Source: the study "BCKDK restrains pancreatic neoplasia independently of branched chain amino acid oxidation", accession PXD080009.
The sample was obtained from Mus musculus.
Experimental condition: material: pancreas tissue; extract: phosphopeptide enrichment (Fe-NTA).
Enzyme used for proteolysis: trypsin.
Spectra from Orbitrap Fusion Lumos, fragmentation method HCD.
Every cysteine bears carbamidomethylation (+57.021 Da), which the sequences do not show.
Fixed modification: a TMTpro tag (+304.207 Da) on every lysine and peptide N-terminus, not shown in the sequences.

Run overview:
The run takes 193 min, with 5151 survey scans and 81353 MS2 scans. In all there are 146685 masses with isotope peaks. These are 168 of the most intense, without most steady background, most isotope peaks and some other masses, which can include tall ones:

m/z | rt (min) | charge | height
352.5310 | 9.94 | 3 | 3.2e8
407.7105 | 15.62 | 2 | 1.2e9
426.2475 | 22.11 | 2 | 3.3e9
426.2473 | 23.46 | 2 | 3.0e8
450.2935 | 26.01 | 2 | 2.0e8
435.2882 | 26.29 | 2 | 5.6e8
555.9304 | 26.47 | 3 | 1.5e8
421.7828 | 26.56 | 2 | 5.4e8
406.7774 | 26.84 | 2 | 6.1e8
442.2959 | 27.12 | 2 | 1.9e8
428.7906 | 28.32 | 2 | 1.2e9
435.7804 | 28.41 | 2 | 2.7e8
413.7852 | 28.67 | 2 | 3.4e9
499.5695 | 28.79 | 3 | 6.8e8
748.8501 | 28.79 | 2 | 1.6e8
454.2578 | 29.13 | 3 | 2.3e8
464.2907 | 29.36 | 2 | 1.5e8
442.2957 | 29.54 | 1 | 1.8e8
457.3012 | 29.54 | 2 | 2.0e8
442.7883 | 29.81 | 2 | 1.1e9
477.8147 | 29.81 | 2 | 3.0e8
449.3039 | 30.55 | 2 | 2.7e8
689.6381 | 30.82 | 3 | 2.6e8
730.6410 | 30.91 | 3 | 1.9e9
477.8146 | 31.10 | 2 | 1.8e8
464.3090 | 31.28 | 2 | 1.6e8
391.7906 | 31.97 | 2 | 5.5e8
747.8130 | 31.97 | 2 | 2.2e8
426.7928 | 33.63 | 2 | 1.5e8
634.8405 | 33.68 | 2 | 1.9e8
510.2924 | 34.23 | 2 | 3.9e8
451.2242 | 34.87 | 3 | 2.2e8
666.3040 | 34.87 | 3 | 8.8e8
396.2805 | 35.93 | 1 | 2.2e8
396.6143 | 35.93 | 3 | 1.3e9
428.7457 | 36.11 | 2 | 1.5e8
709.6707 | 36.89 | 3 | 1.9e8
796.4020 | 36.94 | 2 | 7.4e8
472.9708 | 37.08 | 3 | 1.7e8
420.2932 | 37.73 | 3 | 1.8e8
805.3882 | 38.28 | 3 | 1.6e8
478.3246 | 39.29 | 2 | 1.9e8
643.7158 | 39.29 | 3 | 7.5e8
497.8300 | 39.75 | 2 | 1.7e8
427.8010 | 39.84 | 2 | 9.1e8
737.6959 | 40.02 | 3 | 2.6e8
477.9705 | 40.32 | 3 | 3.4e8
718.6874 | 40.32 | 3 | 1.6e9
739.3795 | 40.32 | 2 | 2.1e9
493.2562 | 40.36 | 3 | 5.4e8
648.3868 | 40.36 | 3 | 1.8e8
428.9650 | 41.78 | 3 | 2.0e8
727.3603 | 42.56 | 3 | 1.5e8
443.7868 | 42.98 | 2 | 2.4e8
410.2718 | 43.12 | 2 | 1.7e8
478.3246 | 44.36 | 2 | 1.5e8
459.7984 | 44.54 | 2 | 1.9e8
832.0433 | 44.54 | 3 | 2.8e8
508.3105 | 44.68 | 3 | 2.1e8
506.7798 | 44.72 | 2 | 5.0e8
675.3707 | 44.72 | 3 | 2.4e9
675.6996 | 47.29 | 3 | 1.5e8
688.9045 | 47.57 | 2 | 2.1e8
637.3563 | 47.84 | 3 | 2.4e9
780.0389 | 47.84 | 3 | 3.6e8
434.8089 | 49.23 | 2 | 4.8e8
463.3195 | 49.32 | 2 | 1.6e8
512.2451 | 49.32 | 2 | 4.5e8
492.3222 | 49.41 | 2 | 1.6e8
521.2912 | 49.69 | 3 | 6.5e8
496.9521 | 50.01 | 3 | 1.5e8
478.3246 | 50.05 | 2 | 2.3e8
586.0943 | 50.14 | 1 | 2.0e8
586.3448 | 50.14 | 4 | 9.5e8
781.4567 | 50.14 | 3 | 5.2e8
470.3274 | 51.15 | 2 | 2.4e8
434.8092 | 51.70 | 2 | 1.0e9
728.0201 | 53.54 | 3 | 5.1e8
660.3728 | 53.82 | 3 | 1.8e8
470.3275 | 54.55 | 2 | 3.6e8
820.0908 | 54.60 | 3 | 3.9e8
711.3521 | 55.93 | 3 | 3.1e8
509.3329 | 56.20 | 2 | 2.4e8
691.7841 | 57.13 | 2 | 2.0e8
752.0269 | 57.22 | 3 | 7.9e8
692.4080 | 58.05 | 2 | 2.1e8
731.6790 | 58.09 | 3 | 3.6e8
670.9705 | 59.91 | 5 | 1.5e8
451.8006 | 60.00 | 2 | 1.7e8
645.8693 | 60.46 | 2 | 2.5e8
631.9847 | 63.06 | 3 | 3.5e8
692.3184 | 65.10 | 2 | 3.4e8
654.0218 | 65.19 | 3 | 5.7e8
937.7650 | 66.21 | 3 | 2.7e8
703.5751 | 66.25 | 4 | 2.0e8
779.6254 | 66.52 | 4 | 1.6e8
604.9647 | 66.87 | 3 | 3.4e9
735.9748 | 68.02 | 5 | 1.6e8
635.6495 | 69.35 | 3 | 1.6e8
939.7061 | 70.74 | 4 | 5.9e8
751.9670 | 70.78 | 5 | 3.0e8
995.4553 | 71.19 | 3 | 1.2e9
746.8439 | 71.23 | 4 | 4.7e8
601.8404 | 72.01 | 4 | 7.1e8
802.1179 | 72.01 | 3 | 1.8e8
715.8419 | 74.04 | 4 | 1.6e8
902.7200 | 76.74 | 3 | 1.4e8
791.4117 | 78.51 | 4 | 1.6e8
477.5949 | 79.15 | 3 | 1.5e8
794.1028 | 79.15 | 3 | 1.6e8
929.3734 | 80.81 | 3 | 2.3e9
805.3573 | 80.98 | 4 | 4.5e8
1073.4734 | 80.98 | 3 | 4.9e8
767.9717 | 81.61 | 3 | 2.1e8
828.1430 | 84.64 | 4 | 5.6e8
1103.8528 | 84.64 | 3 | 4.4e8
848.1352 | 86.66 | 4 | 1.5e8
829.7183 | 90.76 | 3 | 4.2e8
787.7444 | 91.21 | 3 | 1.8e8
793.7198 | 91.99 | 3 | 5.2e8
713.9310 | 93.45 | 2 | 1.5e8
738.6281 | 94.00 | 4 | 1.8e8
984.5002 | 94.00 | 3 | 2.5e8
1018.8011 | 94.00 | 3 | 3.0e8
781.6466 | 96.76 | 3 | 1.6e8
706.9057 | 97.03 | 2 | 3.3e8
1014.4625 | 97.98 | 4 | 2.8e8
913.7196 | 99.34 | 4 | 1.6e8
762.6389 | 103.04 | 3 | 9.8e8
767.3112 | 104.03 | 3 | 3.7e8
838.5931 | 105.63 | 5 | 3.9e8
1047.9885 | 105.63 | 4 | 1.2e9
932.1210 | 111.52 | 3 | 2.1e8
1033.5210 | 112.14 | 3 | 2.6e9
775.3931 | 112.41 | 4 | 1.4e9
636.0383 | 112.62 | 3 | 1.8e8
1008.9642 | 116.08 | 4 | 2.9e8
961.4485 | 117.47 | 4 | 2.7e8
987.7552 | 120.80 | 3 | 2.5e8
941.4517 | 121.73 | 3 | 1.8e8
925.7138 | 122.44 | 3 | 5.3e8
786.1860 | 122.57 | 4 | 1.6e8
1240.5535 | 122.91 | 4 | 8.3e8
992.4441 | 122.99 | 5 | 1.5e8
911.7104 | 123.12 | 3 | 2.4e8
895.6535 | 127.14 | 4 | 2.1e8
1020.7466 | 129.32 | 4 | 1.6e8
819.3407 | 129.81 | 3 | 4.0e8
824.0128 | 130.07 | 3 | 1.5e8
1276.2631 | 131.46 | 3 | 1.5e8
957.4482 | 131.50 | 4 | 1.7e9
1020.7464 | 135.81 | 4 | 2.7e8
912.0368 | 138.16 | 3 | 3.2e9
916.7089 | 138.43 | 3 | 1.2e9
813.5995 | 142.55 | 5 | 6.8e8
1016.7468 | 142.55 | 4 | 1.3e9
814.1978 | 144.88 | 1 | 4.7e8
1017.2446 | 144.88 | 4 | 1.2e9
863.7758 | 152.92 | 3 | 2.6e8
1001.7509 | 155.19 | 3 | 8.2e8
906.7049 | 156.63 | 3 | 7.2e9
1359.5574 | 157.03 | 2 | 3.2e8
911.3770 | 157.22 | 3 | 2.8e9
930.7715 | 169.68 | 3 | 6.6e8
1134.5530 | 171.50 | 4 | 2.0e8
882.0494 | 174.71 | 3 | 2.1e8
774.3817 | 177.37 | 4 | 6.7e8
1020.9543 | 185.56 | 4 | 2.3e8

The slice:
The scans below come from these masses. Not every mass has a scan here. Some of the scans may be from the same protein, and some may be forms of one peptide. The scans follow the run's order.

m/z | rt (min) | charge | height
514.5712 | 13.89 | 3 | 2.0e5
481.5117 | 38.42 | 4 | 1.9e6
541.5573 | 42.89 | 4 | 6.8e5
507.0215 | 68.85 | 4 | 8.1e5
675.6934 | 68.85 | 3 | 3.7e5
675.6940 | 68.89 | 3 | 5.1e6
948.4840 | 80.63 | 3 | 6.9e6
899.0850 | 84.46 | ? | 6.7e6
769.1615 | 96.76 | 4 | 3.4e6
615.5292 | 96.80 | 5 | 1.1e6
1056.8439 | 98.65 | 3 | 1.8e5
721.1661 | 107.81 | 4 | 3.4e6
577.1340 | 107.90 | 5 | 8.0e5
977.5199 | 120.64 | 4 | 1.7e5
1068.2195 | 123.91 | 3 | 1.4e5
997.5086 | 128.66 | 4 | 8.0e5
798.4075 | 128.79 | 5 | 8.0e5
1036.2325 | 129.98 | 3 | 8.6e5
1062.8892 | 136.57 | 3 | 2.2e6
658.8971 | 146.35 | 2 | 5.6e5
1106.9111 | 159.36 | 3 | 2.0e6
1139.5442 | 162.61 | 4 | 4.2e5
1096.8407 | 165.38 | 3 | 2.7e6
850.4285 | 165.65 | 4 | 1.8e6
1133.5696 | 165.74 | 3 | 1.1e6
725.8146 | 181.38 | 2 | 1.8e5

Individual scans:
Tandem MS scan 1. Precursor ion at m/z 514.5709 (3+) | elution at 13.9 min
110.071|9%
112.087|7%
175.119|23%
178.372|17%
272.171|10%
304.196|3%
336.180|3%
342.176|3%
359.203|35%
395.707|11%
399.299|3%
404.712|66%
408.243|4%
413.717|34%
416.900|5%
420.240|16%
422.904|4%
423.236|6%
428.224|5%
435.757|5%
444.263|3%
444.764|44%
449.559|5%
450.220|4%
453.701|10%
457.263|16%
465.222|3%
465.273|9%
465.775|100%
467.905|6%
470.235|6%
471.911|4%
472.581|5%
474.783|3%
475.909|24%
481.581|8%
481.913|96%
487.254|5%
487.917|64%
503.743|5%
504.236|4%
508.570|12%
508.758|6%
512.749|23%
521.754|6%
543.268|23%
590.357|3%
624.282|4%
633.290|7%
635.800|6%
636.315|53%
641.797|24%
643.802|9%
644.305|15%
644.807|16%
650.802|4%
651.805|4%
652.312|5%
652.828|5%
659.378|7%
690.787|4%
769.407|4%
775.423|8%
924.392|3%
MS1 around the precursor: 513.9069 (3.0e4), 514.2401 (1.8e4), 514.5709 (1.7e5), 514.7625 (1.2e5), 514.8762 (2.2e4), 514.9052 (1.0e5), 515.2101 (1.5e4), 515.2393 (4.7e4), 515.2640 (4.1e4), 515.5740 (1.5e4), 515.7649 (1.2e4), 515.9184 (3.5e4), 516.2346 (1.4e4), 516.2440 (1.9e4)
Peak assignments:
110.07	imm H
112.09	imm R-17
175.12	y1
336.18	y6-98^2
342.18	y3-17
359.20	y3
404.71	y7-98^2
420.24	b1
428.22	y4-98
453.70	y7^2
481.91	precursor-98^3
508.57	precursor-18^3
508.76	b6^2
512.75	y9-98^2
543.27	b7-98^2
636.32	b3
Candidate: DTDHSRS[+79.9663]PSR
ID confidence: secure
Other possibilities: none found
From: Serine/arginine-rich splicing factor 4 (Srsf4, Q8VE97)

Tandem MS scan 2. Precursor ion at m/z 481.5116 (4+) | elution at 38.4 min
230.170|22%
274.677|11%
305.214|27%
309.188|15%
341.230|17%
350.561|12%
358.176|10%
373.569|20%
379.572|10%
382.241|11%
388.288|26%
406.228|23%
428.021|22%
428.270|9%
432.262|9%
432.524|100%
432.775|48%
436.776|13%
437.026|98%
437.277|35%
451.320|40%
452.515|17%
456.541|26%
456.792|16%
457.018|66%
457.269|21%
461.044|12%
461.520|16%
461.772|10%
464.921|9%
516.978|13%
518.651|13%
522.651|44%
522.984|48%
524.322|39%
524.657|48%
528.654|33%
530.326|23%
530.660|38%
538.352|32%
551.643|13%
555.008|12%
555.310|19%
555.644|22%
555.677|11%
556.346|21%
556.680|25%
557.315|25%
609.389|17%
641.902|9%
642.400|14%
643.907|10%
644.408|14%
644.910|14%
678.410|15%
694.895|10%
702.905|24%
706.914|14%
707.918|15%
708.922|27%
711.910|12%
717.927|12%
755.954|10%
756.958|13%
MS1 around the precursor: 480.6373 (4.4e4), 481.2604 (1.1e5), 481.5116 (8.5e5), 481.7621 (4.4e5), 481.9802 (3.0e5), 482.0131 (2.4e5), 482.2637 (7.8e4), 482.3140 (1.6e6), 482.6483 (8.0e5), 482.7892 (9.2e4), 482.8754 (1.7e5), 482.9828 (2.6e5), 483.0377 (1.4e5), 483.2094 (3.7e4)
Peak assignments:
274.68	b2^2
305.21	cleaved tag
309.19	b3-98^2
358.18	b3^2
451.32	y1
457.02	precursor-98^4
457.27	precursor-98^4 13C
538.35	y2
609.39	y3
678.41	y4-98
Candidate: SRS[+79.9663]KS[+79.9663]ASK
ID confidence: uncertain
Other possibilities: S[+79.9663]RSKS[+79.9663]ASK, outside chance
The peaks do not settle the modification site.
From: Serine/arginine-rich splicing factor 4 (Srsf4, Q8VE97), if the peptide is right

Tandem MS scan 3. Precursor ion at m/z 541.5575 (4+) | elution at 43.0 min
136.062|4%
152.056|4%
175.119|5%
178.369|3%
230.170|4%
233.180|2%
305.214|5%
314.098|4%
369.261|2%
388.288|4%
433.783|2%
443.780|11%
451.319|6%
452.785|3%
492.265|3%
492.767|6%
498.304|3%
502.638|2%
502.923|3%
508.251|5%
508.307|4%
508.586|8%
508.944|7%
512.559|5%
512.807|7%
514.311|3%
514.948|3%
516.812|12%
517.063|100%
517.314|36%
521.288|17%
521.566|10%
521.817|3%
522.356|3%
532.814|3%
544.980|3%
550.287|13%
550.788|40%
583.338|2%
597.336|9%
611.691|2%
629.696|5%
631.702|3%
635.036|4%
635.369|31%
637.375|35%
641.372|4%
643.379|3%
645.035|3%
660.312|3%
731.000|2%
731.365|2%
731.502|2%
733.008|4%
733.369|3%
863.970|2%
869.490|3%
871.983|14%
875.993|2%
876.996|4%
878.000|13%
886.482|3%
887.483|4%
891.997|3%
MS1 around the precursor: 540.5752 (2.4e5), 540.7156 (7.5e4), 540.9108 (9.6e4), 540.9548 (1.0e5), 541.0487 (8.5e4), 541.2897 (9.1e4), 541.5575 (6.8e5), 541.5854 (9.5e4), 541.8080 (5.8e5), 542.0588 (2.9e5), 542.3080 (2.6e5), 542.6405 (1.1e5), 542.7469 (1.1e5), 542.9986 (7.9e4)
Peak assignments:
305.21	cleaved tag
451.32	y1
502.64	y7^3
517.06	precursor-98^4
517.31	precursor-98^4 13C
522.36	y2
Candidate: S[+79.9663]VSKEREHAK
ID confidence: uncertain
Other possibilities: SVS[+79.9663]KEREHAK, outside chance
The peaks do not settle the modification site.
From: Serine/arginine-rich splicing factor 4 (Srsf4, Q8VE97)

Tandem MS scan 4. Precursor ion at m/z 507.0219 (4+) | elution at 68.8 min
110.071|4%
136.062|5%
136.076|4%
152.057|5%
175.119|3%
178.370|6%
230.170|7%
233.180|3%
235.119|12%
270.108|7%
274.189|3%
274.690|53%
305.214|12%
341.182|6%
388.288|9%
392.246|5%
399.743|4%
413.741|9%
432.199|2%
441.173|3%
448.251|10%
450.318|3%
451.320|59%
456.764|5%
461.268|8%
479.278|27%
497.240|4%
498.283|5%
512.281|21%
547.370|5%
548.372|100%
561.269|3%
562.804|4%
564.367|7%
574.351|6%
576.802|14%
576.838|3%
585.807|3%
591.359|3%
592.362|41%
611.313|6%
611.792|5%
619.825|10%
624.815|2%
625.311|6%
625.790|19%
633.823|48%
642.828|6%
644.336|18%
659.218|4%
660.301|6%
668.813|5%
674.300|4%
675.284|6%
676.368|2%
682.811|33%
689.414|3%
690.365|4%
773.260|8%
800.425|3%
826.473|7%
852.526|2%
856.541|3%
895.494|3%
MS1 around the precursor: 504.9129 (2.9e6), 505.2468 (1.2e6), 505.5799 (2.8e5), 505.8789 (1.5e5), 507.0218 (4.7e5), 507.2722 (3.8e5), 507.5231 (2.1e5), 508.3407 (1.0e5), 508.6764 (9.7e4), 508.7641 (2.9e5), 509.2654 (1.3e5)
Peak assignments:
110.07	imm H
235.12	internal-PH
274.69	y2^2
305.21	cleaved tag
392.25	b1
413.74	b5^2
448.25	b6-98^2
451.32	y1
461.27	b2-18
479.28	b2
497.24	b6^2
512.28	b7-98^2
548.37	y2
561.27	b7^2
564.37	a3
574.35	b3-18
576.80	b8-98^2
592.36	b3
625.79	b8^2
633.82	b9-98^2
659.22	internal-PHS[+79.9663]QE
674.30	b9-17^2
682.81	b9^2
689.41	b4
690.37	b10-98^2
773.26	internal-PHS[+79.9663]QEN
826.47	b5
895.49	b6-98
Candidate: SSLPHS[+79.9663]QENLPK
ID confidence: secure
Other possibilities: none found
From: Interferon regulatory factor 3 (Irf3, P70671)

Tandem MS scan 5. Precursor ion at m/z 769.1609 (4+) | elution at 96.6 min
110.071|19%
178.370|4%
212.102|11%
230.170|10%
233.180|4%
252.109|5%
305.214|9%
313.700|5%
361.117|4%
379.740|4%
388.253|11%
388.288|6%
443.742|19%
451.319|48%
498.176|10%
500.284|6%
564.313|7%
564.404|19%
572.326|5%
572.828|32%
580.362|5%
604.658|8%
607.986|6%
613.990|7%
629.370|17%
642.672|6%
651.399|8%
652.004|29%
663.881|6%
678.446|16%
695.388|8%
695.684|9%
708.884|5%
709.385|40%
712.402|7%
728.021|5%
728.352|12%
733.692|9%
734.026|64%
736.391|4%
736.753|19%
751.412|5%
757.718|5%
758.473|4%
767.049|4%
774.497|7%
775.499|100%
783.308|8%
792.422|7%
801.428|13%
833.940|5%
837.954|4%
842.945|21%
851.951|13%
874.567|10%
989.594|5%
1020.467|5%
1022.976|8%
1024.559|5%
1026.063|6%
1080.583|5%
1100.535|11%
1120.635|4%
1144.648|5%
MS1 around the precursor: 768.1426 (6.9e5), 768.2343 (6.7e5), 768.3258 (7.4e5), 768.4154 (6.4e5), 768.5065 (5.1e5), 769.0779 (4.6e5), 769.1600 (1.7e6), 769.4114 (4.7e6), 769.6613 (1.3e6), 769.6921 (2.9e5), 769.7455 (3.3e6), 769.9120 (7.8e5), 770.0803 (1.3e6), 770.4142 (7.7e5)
Peak assignments:
110.07	imm H
212.10	internal-PN
252.11	internal-HN
305.21	cleaved tag
361.12	internal-NMD
379.74	y4-17^2
388.25	y4^2
451.32	y1
498.18	internal-HNMD
564.31	b4-17^2
564.40	y2
572.83	b4^2
613.99	b10^3
629.37	b5^2
652.00	b11^3
678.45	y3
695.68	b12^3
709.39	b6^2
734.03	b13^3
758.47	y4-17
767.05	b14^3
775.50	y4
792.42	b8-18^2
801.43	b8^2
842.95	b9-18^2
851.95	b9^2
874.57	y5
989.59	y6
1100.54	b13^2
1120.64	y7
1144.65	b4
Candidate: KYEDICPSTHNMDVPNIK
ID confidence: secure
Other possibilities: none found
From: Eukaryotic translation initiation factor 5A-1 (Eif5a, P63242) (or a close relative)

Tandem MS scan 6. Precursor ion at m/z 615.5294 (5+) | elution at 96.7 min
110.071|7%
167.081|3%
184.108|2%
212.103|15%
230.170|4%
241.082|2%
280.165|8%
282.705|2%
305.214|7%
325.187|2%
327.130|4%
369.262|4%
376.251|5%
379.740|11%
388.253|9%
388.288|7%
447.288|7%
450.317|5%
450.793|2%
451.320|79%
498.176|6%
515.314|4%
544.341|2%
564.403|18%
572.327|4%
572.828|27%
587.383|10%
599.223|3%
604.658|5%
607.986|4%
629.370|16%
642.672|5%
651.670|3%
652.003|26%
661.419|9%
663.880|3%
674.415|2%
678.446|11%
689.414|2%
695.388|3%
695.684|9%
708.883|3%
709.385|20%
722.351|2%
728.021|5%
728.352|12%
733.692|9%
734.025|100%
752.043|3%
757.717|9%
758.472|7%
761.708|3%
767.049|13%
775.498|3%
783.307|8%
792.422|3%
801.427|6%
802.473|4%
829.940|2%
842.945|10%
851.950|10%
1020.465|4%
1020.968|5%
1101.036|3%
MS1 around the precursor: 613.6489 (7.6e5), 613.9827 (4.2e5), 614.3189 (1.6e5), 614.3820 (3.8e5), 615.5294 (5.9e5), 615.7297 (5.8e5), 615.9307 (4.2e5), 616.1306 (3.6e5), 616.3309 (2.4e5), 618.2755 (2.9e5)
Same neutral mass as scan 5, at another charge and at about the same time. Recurring here: that scan's b12^3, b13^3, b14^3, y1, y2, y3, y4 and y4^2.
Peak assignments:
110.07	imm H
184.11	internal-PN-28
212.10	internal-PN
282.71	y2^2
305.21	cleaved tag
325.19	internal-PNI
369.26	b1^2
379.74	y4-17^2
388.25	y4^2
450.79	b2^2
451.32	y1
498.18	internal-HNMD
515.31	b3^2
564.40	y2
572.83	b4^2
629.37	b5^2
652.00	b11^3
661.42	y3-17
678.45	y3
695.68	b12^3
709.39	b6^2
734.03	b13^3
758.47	y4-17
767.05	b14^3
775.50	y4
792.42	b8-18^2
801.43	b8^2
842.95	b9-18^2
851.95	b9^2
Candidate: KYEDICPSTHNMDVPNIK
ID confidence: secure
Other possibilities: none found
From: Eukaryotic translation initiation factor 5A-1 (Eif5a, P63242) (or a close relative)

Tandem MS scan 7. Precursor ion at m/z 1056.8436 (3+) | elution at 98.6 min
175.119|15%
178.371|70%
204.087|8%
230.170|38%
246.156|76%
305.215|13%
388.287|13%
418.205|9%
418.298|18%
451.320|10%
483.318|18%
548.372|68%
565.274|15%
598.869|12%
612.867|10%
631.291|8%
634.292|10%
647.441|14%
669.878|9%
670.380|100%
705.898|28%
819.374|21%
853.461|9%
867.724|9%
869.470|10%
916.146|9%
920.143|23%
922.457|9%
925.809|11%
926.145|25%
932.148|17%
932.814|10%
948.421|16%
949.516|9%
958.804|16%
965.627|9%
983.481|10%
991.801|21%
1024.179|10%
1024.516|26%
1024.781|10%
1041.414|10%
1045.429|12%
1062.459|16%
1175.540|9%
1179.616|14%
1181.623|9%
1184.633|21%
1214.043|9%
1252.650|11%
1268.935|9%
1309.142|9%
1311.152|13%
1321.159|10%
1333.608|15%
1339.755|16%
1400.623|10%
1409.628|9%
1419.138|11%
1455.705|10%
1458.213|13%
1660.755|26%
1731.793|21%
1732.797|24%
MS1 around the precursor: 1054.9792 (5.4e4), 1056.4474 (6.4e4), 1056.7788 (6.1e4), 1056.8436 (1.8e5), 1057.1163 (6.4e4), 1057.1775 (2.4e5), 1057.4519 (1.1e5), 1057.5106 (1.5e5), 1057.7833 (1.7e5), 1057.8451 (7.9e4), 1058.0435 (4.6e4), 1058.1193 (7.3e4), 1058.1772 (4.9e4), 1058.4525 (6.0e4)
Peak assignments:
175.12	y1
246.16	y2
305.22	cleaved tag
418.21	y4
418.30	b1
483.32	b3^2
565.27	y5
612.87	b5^2
634.29	y6-98
670.38	b6^2
705.90	b7^2
819.37	y8-98
869.47	b10^2
948.42	y9-98
965.63	b3
1024.18	precursor-98^3
1024.52	precursor-98^3 13C
1062.46	y10-98
1175.54	y11-98
1333.61	y13-98
1339.76	b6
1660.76	y16-98
1731.79	y17-98
1732.80	y17-98 13C
Candidate: IKDCVDAPTEGTLNENAS[+79.9663]FGDAR
ID confidence: secure
Other possibilities: none found
From: Large neutral amino acids transporter small subunit 3 (Slc43a1, Q8BSM7)

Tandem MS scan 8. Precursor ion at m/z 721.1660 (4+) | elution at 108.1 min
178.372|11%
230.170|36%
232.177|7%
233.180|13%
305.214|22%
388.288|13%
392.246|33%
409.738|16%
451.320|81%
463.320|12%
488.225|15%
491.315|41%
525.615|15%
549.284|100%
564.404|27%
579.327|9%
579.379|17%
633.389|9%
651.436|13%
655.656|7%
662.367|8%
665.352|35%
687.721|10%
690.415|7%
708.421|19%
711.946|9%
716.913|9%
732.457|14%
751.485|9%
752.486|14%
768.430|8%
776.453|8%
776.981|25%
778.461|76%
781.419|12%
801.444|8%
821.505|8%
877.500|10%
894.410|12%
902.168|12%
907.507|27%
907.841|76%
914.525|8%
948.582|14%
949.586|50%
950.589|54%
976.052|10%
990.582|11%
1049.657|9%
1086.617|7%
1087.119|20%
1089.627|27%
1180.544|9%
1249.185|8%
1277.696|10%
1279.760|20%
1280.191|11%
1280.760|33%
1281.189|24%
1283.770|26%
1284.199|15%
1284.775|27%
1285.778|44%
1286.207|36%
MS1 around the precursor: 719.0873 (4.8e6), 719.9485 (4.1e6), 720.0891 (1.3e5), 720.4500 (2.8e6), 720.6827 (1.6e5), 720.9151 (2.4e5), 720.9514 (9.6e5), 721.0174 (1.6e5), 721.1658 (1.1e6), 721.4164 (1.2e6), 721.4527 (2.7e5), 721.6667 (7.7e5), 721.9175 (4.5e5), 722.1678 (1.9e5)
Peak assignments:
305.21	cleaved tag
409.74	b4^2
451.32	y1
549.28	b2
579.33	b7^2
579.38	y2
662.37	b3
665.35	b9^2
687.72	b13^3
690.42	y3-18
708.42	y3
716.91	precursor-17^4
732.46	internal-LGKE
768.43	b15^3
776.98	y8^2
778.46	y15^3
801.44	b4-17
821.51	y4
914.53	b5-17
976.05	y12^2
Candidate: EDLRLPEGDLGKEIEQK
ID confidence: secure
Other possibilities: none found
From: Eukaryotic translation initiation factor 5A-1 (Eif5a, P63242)

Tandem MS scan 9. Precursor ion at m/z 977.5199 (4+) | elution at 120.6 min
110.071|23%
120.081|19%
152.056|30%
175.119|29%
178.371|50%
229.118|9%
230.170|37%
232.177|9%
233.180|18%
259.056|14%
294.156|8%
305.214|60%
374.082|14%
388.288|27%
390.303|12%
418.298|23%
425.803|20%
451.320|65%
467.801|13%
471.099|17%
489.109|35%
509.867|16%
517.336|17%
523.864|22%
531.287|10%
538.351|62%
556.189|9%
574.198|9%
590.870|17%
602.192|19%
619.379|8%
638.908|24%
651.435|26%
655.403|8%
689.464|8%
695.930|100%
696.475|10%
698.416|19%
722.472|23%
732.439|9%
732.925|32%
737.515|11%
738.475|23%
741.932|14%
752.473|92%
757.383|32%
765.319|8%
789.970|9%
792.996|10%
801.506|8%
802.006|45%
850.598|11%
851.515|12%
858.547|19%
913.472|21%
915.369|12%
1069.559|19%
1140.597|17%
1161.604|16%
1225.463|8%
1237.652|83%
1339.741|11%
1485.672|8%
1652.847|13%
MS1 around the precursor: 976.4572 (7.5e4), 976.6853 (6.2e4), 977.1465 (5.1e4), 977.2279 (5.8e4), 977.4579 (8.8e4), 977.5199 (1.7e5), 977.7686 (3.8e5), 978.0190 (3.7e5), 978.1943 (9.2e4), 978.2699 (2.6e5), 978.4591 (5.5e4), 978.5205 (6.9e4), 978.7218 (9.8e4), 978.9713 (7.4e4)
Peak assignments:
110.07	imm H
120.08	imm F
305.21	cleaved tag
390.30	a1
418.30	b1
425.80	b2^2
451.32	y1
523.86	b4^2
538.35	y2
638.91	b6^2
651.44	y3
695.93	b7^2
722.47	y4
732.44	b15^3
752.47	b8^2
793.00	b9-18^2
802.01	b9^2
850.60	b2
851.52	y5
858.55	b10^2
Candidate: IKPVTENLVLPSHTGFCQSS[+79.9663]GDEALSK
ID confidence: outside chance
Other possibilities: IKPVTENLVLPS[+79.9663]HTGFCQSSGDEALSK, outside chance; IKPVTENLVLPSHTGFCQS[+79.9663]SGDEALSK, outside chance; IKPVTENLVLPSHT[+79.9663]GFCQSSGDEALSK, outside chance
The peaks do not settle the modification site.
From: Transcriptional regulator ATRX (Atrx, Q61687)

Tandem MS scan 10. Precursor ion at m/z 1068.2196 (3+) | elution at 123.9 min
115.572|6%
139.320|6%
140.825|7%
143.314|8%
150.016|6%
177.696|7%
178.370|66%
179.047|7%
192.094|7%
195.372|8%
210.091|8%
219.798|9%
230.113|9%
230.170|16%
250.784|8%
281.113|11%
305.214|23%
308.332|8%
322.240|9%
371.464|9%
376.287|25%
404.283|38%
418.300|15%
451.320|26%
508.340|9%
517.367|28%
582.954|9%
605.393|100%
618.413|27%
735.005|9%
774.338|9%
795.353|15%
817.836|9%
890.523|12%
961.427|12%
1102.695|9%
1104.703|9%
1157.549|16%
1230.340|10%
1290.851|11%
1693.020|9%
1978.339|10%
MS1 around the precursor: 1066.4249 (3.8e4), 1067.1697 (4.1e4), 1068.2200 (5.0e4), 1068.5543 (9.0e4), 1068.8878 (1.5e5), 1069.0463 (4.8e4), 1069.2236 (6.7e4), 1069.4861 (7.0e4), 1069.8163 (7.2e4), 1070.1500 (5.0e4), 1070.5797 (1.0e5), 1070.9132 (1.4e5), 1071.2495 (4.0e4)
Peak assignments:
305.21	cleaved tag
376.29	a1
404.28	b1
451.32	y1
508.34	y2
517.37	b2
605.39	y3
618.41	b3
890.52	y6
Candidate: VLTPT[+79.9663]QVM[+15.9949]NRPSSISWDGLDPGK
ID confidence: outside chance
Other possibilities: VLTPTQVM[+15.9949]NRPSSIS[+79.9663]WDGLDPGK, outside chance; VLTPTQVM[+15.9949]NRPSS[+79.9663]ISWDGLDPGK, outside chance; VLTPTQVM[+15.9949]NRPS[+79.9663]SISWDGLDPGK, outside chance
The peaks do not settle the modification site.
From: Phosphatidylethanolamine-binding protein 1 (Pebp1, P70296)

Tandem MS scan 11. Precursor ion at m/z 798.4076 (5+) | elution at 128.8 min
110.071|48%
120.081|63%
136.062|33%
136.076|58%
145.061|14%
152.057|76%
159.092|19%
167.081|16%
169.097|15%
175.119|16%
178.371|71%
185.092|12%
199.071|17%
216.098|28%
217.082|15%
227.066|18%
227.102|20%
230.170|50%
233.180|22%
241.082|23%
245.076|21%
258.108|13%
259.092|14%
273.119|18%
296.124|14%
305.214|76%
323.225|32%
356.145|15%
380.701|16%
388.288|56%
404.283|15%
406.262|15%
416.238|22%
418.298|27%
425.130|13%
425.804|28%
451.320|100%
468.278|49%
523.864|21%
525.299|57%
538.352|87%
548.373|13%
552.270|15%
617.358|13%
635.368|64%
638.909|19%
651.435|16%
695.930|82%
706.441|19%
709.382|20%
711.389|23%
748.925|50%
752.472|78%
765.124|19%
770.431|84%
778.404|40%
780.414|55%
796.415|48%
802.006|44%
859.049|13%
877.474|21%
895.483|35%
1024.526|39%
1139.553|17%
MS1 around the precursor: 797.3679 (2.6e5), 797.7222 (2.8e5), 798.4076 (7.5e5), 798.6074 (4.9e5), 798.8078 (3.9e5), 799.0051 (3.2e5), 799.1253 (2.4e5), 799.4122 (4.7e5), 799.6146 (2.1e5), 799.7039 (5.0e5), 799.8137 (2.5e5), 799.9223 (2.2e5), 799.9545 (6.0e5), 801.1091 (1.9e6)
Peak assignments:
110.07	imm H
120.08	imm F
305.21	cleaved tag
418.30	b1
425.80	b2^2
451.32	y1
523.86	b4^2
538.35	y2
638.91	b6^2
651.44	y3
695.93	b7^2
752.47	b8^2
802.01	b9^2
Candidate: IKPVTENLVLPS[+79.9663]HTGFCQS[+79.9663]SGDEALSK as its M+1 isotope
ID confidence: outside chance
Other possibilities: IKPVTENLVLPS[+79.9663]HTGFCQSS[+79.9663]GDEALSK as its M+1 isotope, outside chance; IKPVTENLVLPSHTGFCQS[+79.9663]S[+79.9663]GDEALSK as its M+1 isotope, outside chance; IKPVTENLVLPS[+79.9663]HT[+79.9663]GFCQSSGDEALSK as its M+1 isotope, outside chance
The peaks do not settle the modification site.
From: Transcriptional regulator ATRX (Atrx, Q61687), if the peptide is right

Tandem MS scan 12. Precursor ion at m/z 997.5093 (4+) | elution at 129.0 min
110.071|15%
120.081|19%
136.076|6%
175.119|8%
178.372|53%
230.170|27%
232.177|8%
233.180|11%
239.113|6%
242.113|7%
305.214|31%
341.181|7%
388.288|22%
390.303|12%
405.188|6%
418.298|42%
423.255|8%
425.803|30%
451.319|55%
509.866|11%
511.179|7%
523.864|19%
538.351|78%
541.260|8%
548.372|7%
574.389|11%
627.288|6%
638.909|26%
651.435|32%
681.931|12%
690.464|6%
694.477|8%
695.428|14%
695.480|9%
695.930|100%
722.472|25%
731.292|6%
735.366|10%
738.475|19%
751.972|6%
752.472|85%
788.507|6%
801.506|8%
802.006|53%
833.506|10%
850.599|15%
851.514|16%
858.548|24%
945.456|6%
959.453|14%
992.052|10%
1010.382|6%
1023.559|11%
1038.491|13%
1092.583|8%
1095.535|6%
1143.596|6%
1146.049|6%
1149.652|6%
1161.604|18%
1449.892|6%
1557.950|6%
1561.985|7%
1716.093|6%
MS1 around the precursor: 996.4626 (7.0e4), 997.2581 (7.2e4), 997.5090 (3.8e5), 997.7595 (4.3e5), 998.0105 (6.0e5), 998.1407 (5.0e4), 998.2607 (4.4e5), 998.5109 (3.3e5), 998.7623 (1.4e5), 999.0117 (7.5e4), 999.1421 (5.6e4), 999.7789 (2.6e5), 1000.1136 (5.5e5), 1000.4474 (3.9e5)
Peak assignments:
110.07	imm H
120.08	imm F
239.11	internal-HT
305.21	cleaved tag
390.30	a1
418.30	b1
425.80	b2^2
451.32	y1
523.86	b4^2
538.35	y2
541.26	internal-PVTEN
574.39	b5^2
627.29	internal-PSHTGF
638.91	b6^2
651.44	y3
695.93	b7^2
722.47	y4
752.47	b8^2
802.01	b9^2
833.51	y5-18
850.60	b2
851.51	y5
858.55	b10^2
1023.56	y7
1092.58	y8-98
1716.09	b10
Candidate: IKPVTENLVLPSHTGFCQS[+79.9663]S[+79.9663]GDEALSK
ID confidence: uncertain
Other possibilities: IKPVTENLVLPS[+79.9663]HTGFCQSS[+79.9663]GDEALSK, outside chance; IKPVTENLVLPSHT[+79.9663]GFCQSS[+79.9663]GDEALSK, outside chance; IKPVTENLVLPS[+79.9663]HTGFCQS[+79.9663]SGDEALSK, outside chance
The peaks do not settle the modification site.
From: Transcriptional regulator ATRX (Atrx, Q61687)

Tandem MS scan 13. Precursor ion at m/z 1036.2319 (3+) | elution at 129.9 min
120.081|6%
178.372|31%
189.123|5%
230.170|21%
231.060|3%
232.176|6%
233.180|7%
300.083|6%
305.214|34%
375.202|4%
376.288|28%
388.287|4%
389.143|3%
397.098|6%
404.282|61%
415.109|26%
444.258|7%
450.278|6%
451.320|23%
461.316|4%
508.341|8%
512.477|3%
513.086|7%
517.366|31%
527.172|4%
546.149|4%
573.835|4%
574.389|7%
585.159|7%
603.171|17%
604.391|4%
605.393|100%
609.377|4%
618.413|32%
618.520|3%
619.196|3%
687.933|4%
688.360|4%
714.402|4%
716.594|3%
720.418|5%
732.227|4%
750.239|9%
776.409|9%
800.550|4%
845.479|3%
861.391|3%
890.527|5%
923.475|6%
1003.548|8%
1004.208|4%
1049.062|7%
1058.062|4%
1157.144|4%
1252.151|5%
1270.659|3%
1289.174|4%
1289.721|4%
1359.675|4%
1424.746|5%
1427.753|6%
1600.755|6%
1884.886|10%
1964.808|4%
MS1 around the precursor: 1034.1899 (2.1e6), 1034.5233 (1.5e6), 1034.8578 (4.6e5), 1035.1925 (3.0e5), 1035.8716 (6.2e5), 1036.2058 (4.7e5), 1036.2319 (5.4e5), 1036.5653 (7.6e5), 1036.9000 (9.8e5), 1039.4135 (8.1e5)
Peak assignments:
305.21	cleaved tag
376.29	a1
389.14	internal-SWD
404.28	b1
451.32	y1
508.34	y2
517.37	b2
605.39	y3
618.41	b3
714.40	b10-17^2
720.42	y4
890.53	y6
Candidate: VLTPTQVMNRPSSISWDGLDPGK
ID confidence: probable
Other possibilities: none found
From: Phosphatidylethanolamine-binding protein 1 (Pebp1, P70296)

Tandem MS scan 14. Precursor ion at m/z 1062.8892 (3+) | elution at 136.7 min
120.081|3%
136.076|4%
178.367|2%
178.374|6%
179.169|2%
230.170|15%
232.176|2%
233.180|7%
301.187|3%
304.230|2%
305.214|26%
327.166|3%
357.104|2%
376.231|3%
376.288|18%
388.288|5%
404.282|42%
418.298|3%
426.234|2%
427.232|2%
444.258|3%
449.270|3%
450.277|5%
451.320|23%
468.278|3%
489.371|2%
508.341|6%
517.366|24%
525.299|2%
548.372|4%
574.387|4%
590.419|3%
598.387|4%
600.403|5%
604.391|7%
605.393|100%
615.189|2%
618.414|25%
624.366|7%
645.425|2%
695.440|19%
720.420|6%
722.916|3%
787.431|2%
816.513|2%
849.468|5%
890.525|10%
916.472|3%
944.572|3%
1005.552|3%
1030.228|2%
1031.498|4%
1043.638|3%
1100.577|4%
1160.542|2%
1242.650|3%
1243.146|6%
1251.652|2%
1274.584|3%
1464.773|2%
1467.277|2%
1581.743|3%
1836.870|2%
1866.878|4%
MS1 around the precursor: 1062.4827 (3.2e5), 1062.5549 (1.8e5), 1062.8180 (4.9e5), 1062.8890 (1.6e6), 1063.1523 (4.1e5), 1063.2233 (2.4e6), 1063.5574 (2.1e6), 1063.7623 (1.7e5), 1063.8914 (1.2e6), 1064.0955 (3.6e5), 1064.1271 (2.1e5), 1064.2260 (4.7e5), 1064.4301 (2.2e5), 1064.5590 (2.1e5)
Compared with scan 13, this peptide measures about 79.97 Da heavier. The peaks in common include scan 13's b1, b2, b3, y1, y2, y3, y4 and y6.
Peak assignments:
305.21	cleaved tag
327.17	internal-PTQ
376.29	a1
404.28	b1
426.23	internal-PTQV
451.32	y1
489.37	a2
508.34	y2
517.37	b2
590.42	a3
600.40	b3-18
605.39	y3
618.41	b3
720.42	y4
722.92	b10^2
816.51	b5
849.47	b13-98^2
890.53	y6
944.57	b6
1005.55	y7
1030.23	precursor-98^3
1043.64	b7
1242.65	b20-98^2
1243.15	b20-98^2 13C
Candidate: VLTPTQVMNRPSS[+79.9663]ISWDGLDPGK
ID confidence: uncertain
Other possibilities: VLTPTQVMNRPS[+79.9663]SISWDGLDPGK, outside chance
The peaks do not settle the modification site.
From: Phosphatidylethanolamine-binding protein 1 (Pebp1, P70296)

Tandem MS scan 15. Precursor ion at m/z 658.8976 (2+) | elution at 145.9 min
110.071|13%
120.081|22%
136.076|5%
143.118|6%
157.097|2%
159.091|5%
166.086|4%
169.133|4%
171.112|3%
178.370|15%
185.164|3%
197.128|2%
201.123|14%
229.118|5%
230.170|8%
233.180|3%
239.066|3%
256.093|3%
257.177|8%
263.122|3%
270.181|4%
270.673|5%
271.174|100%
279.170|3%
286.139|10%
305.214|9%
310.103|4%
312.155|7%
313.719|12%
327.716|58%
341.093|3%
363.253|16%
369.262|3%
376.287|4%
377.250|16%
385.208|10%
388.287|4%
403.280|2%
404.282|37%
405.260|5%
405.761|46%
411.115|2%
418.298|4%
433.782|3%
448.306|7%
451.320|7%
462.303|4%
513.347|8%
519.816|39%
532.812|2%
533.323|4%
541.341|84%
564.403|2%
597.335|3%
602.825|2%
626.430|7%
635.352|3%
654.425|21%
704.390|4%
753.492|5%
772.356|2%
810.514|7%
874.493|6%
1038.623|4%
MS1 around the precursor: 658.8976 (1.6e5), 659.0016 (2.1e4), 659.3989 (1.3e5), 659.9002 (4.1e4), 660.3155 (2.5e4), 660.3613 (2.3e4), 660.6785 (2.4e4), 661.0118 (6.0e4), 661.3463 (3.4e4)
Peak assignments:
110.07	imm H
120.08	imm F
143.12	internal-GI-28
157.10	internal-VG
166.09	y1
171.11	internal-GI
201.12	internal-ID-28
229.12	internal-ID
270.18	internal-LVG
279.17	y2
286.14	internal-GID
305.21	cleaved tag
376.29	a1
377.25	b4^2
385.21	internal-VGID
404.28	b1
405.76	b5^2
462.30	b6^2
513.35	a2
519.82	b7^2
541.34	b2
626.43	a3
654.43	b3
753.49	b4
810.51	b5
1038.62	b7
Candidate: VHLVGIDIF
ID confidence: secure
Other possibilities: none found
From: Eukaryotic translation initiation factor 5A-1 (Eif5a, P63242) (or a close relative)

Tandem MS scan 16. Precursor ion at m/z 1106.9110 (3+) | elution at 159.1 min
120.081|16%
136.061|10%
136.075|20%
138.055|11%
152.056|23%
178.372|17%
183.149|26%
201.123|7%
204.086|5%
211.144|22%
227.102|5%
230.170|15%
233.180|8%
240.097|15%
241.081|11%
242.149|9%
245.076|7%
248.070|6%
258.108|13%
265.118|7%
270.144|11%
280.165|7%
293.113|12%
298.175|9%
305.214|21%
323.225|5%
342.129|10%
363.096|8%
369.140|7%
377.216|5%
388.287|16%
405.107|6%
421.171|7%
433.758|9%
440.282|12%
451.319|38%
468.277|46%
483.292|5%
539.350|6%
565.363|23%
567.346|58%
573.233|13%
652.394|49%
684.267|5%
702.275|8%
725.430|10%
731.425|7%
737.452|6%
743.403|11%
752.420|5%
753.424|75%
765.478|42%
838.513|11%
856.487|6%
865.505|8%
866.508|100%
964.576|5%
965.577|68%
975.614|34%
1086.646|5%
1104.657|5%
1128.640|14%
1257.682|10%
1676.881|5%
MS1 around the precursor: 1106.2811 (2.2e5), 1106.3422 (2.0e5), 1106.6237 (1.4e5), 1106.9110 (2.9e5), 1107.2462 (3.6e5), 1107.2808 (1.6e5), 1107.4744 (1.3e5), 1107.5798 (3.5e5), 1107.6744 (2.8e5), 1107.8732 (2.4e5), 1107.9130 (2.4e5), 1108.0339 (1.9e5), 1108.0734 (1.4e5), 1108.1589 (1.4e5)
Peak assignments:
136.08	imm Y
183.15	internal-PL-28
201.12	internal-LS
211.14	internal-PL
227.10	internal-EP
240.10	internal-EQ-18
245.08	internal-DE
248.07	internal-SC
258.11	internal-EQ
265.12	internal-YE-28
280.17	internal-PLS-18
293.11	internal-YE
298.18	internal-PLS
305.21	cleaved tag
342.13	internal-DEP
363.10	internal-SCD
405.11	internal-CDE
421.17	internal-YEQ
440.28	a1
451.32	y1
468.28	b1
539.35	a2
565.36	y2
567.35	b2
573.23	internal-PLSCD
652.39	y3
702.28	internal-PLSCDE
725.43	a3
753.42	b3
765.48	y4
838.51	a4
866.51	b4
965.58	b5
975.61	y6
1086.65	y7-18
1104.66	y7
1128.64	b6
1257.68	b7
1676.88	y12
Candidate: YVWLVYEQEQPLSCDEPILSNK
ID confidence: secure
Other possibilities: none found
From: Phosphatidylethanolamine-binding protein 1 (Pebp1, P70296)

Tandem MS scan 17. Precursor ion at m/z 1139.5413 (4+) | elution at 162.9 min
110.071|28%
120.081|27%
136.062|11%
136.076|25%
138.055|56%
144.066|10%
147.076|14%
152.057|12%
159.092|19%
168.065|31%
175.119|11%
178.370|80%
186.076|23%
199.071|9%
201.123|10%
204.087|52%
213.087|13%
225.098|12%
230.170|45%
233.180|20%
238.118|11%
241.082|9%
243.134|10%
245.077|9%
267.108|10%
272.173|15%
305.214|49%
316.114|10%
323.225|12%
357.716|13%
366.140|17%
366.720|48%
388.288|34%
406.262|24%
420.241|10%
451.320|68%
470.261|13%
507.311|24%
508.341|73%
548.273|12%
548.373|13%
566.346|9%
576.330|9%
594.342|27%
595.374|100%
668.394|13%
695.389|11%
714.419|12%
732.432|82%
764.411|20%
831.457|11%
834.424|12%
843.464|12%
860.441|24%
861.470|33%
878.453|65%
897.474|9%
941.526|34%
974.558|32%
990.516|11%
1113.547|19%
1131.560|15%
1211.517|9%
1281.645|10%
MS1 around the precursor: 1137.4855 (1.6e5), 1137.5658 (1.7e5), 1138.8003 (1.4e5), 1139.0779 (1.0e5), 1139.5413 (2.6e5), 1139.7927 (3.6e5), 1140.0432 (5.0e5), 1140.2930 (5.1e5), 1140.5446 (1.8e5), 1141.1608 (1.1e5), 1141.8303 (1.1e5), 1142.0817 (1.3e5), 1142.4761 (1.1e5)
Peak assignments:
110.07	imm H
120.08	imm F
136.08	imm Y
159.09	imm W
201.12	internal-VT
213.09	internal-PD
225.10	internal-HS
243.13	internal-LE
267.11	internal-EH
305.21	cleaved tag
316.11	internal-DAE
357.72	y4-18^2
366.72	y4^2
406.26	b1
451.32	y1
507.31	b2
508.34	y2
566.35	a3
576.33	b3-18
594.34	b3
595.37	y3
695.39	b4
714.42	y4-18
732.43	y4
764.41	b5-98
843.46	y5-18
861.47	y5
878.45	b6-98
897.47	internal-DWYK
974.56	y6
Candidate: TTSTS[+79.9663]NPSS[+79.9663]PAPDWYKDFVTDTDAEVLEHSGK
ID confidence: uncertain
Other possibilities: TTSTS[+79.9663]NPS[+79.9663]SPAPDWYKDFVTDTDAEVLEHSGK, outside chance
The peaks do not settle the modification site.
From: Transcriptional regulator ATRX (Atrx, Q61687), if the peptide is right

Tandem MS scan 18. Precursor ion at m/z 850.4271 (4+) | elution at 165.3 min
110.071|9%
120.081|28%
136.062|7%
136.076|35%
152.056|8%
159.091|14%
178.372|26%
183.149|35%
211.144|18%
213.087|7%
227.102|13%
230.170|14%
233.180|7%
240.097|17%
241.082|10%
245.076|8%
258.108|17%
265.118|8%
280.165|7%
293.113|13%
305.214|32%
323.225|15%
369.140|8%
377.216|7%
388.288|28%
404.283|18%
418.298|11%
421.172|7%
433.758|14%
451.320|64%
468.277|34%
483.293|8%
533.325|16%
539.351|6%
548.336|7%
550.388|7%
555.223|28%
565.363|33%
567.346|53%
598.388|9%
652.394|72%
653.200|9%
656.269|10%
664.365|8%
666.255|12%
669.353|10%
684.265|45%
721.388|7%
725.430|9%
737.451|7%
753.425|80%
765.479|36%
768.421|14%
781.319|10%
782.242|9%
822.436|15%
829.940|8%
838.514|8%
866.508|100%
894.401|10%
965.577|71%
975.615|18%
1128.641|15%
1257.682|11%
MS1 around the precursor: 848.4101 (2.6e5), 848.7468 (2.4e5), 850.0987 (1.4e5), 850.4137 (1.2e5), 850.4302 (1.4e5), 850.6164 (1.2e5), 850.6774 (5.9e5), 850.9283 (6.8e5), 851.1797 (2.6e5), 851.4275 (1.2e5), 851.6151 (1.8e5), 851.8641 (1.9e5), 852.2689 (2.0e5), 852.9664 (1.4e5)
Compared with scan 16, the neutral mass is about 79.97 Da heavier. Recurring here: that scan's b5, b6, b7, y1, y2, y3, y4 and y6.
Peak assignments:
136.08	imm Y
159.09	imm W
183.15	internal-PL-28
211.14	internal-PL
227.10	internal-EP
240.10	internal-EQ-18
245.08	internal-DE
258.11	internal-EQ
265.12	internal-YE-28
293.11	internal-YE
305.21	cleaved tag
421.17	internal-YEQ
451.32	y1
468.28	b1
539.35	a2
548.34	y2-17
565.36	y2
567.35	b2
652.39	y3
653.20	internal-PLS[+79.9663]CD
725.43	a3
753.43	b3
765.48	y4
782.24	internal-PLS[+79.9663]CDE
829.94	y12-98^2
838.51	a4
866.51	b4
965.58	b5
975.62	y6
1128.64	b6
1257.68	b7
Candidate: YVWLVYEQEQPLS[+79.9663]CDEPILSNK
ID confidence: secure
Other possibilities: none found
From: Phosphatidylethanolamine-binding protein 1 (Pebp1, P70296)

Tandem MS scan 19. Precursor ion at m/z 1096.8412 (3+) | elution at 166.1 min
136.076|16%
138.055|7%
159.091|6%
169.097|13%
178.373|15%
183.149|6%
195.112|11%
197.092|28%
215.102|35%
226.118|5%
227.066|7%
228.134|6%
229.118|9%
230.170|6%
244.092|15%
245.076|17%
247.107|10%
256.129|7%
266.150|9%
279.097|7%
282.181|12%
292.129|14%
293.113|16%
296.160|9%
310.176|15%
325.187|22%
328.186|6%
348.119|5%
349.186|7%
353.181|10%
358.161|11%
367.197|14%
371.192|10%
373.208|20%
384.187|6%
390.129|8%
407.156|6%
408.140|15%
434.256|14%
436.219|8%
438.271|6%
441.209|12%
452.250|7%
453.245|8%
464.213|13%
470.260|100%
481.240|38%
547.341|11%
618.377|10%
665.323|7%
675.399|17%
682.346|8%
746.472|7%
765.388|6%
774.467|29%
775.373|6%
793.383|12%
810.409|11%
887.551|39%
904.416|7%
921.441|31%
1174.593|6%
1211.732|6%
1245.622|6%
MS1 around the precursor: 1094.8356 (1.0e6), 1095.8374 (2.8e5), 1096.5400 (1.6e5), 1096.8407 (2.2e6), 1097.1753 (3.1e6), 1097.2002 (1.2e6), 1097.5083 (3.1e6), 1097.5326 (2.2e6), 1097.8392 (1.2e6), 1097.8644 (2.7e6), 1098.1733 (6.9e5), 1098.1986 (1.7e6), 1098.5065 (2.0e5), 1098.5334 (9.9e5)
Peak assignments: none
Candidate: unassigned

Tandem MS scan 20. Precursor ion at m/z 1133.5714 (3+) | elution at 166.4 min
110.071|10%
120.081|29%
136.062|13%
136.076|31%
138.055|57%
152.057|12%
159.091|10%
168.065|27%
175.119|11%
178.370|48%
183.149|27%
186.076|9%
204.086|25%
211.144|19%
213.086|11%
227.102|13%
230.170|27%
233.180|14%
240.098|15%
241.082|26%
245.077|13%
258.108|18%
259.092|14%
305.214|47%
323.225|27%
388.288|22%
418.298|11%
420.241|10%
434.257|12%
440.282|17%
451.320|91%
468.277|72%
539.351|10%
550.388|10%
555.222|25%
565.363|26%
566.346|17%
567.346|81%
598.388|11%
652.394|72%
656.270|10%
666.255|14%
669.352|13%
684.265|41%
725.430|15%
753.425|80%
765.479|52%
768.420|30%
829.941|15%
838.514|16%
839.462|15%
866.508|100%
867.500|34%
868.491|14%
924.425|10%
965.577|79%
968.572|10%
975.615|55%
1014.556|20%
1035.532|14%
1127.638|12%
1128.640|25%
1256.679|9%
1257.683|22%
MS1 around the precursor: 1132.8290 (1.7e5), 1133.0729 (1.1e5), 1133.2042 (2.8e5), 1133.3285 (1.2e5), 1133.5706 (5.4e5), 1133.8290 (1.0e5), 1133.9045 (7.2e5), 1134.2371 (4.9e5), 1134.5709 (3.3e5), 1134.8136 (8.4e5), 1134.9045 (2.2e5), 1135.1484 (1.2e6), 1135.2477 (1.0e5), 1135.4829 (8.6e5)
Same neutral mass as scan 18, at another charge. Shared peaks include that scan's b5, b6, b7, y1, y2, y3, y4 and y6.
Peak assignments:
136.08	imm Y
159.09	imm W
183.15	internal-PL-28
211.14	internal-PL
227.10	internal-EP
240.10	internal-EQ-18
245.08	internal-DE
258.11	internal-EQ
305.21	cleaved tag
440.28	a1
451.32	y1
468.28	b1
539.35	a2
565.36	y2
567.35	b2
652.39	y3
725.43	a3
753.43	b3
765.48	y4
829.94	y12-98^2
838.51	a4
866.51	b4
965.58	b5
975.62	y6
1128.64	b6
1257.68	b7
Candidate: YVWLVYEQEQPLS[+79.9663]CDEPILSNK
ID confidence: secure
Other possibilities: none found
From: Phosphatidylethanolamine-binding protein 1 (Pebp1, P70296)

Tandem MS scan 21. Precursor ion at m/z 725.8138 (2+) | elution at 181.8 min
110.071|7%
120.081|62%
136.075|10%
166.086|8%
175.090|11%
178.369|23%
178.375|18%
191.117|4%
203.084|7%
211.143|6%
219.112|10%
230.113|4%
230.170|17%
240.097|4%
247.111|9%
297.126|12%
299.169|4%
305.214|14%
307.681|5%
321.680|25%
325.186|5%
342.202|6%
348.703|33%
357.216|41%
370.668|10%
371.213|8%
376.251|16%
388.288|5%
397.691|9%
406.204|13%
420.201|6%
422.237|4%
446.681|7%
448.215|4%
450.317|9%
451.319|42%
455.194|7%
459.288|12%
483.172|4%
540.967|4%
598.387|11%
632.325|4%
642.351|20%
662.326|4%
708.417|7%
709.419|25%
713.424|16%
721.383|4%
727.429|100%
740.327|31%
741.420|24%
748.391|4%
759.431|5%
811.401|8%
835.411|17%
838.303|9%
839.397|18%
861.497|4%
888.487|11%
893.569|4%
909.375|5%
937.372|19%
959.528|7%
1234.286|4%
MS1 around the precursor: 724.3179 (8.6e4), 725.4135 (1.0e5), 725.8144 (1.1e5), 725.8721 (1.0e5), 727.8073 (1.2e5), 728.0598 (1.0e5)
Peak assignments: none
Candidate: no confident match

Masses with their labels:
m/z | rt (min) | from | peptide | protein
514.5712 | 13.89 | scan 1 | DTDHSRS[+79.9663]PSR | Srsf4
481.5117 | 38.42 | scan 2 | SRS[+79.9663]KS[+79.9663]ASK (uncertain) | Srsf4, if the peptide is right
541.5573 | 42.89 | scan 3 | S[+79.9663]VSKEREHAK (site uncertain) | Srsf4
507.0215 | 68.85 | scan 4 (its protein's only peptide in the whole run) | SSLPHS[+79.9663]QENLPK | Irf3 (rests on one peptide)
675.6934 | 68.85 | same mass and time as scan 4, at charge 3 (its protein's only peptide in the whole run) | SSLPHS[+79.9663]QENLPK | Irf3 (rests on one peptide)
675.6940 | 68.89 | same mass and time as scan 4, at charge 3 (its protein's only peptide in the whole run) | SSLPHS[+79.9663]QENLPK | Irf3 (rests on one peptide)
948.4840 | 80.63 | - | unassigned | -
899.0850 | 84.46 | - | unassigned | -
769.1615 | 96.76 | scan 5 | KYEDICPSTHNMDVPNIK | Eif5a (or a close relative)
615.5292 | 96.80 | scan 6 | KYEDICPSTHNMDVPNIK | Eif5a (or a close relative)
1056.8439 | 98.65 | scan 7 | IKDCVDAPTEGTLNENAS[+79.9663]FGDAR | Slc43a1
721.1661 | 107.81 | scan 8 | EDLRLPEGDLGKEIEQK | Eif5a
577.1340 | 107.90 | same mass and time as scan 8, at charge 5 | EDLRLPEGDLGKEIEQK | Eif5a
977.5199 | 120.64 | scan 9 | IKPVTENLVLPSHTGFCQSS[+79.9663]GDEALSK (site uncertain) | Atrx
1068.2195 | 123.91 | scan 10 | VLTPT[+79.9663]QVM[+15.9949]NRPSSISWDGLDPGK (site uncertain) | Pebp1
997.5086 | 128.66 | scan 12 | IKPVTENLVLPSHTGFCQS[+79.9663]S[+79.9663]GDEALSK (site uncertain) | Atrx
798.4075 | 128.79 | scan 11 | IKPVTENLVLPS[+79.9663]HTGFCQS[+79.9663]SGDEALSK as its M+1 isotope (only a guess) | Atrx, if the peptide is right
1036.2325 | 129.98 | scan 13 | VLTPTQVMNRPSSISWDGLDPGK | Pebp1
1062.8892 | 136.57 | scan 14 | VLTPTQVMNRPSS[+79.9663]ISWDGLDPGK (site uncertain) | Pebp1
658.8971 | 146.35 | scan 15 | VHLVGIDIF | Eif5a (or a close relative)
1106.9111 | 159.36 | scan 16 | YVWLVYEQEQPLSCDEPILSNK | Pebp1
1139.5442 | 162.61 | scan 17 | TTSTS[+79.9663]NPSS[+79.9663]PAPDWYKDFVTDTDAEVLEHSGK (uncertain) | Atrx, if the peptide is right
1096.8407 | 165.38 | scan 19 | unassigned | -
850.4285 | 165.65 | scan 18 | YVWLVYEQEQPLS[+79.9663]CDEPILSNK | Pebp1
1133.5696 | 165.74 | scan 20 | YVWLVYEQEQPLS[+79.9663]CDEPILSNK | Pebp1
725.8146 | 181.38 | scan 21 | unassigned | -

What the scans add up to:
- Scans 1 and 3: 2 peptides of Serine/arginine-rich splicing factor 4 (Srsf4, Q8VE97). These scans cover residues 395-414 of its 489 residues. Scan 2 may belong here too.
- Scans 5, 6, 8 and 15: 3 peptides of Eukaryotic translation initiation factor 5A-1 (Eif5a, P63242). These scans cover residues 56-64, 68-85 and 110-126 of its 154 residues. 2 of the peptides could also come from a close relative.
- Scans 10, 13, 14, 16, 18 and 20: 2 peptides of Phosphatidylethanolamine-binding protein 1 (Pebp1, P70296). These scans cover residues 40-62 and 120-141 of its 187 residues.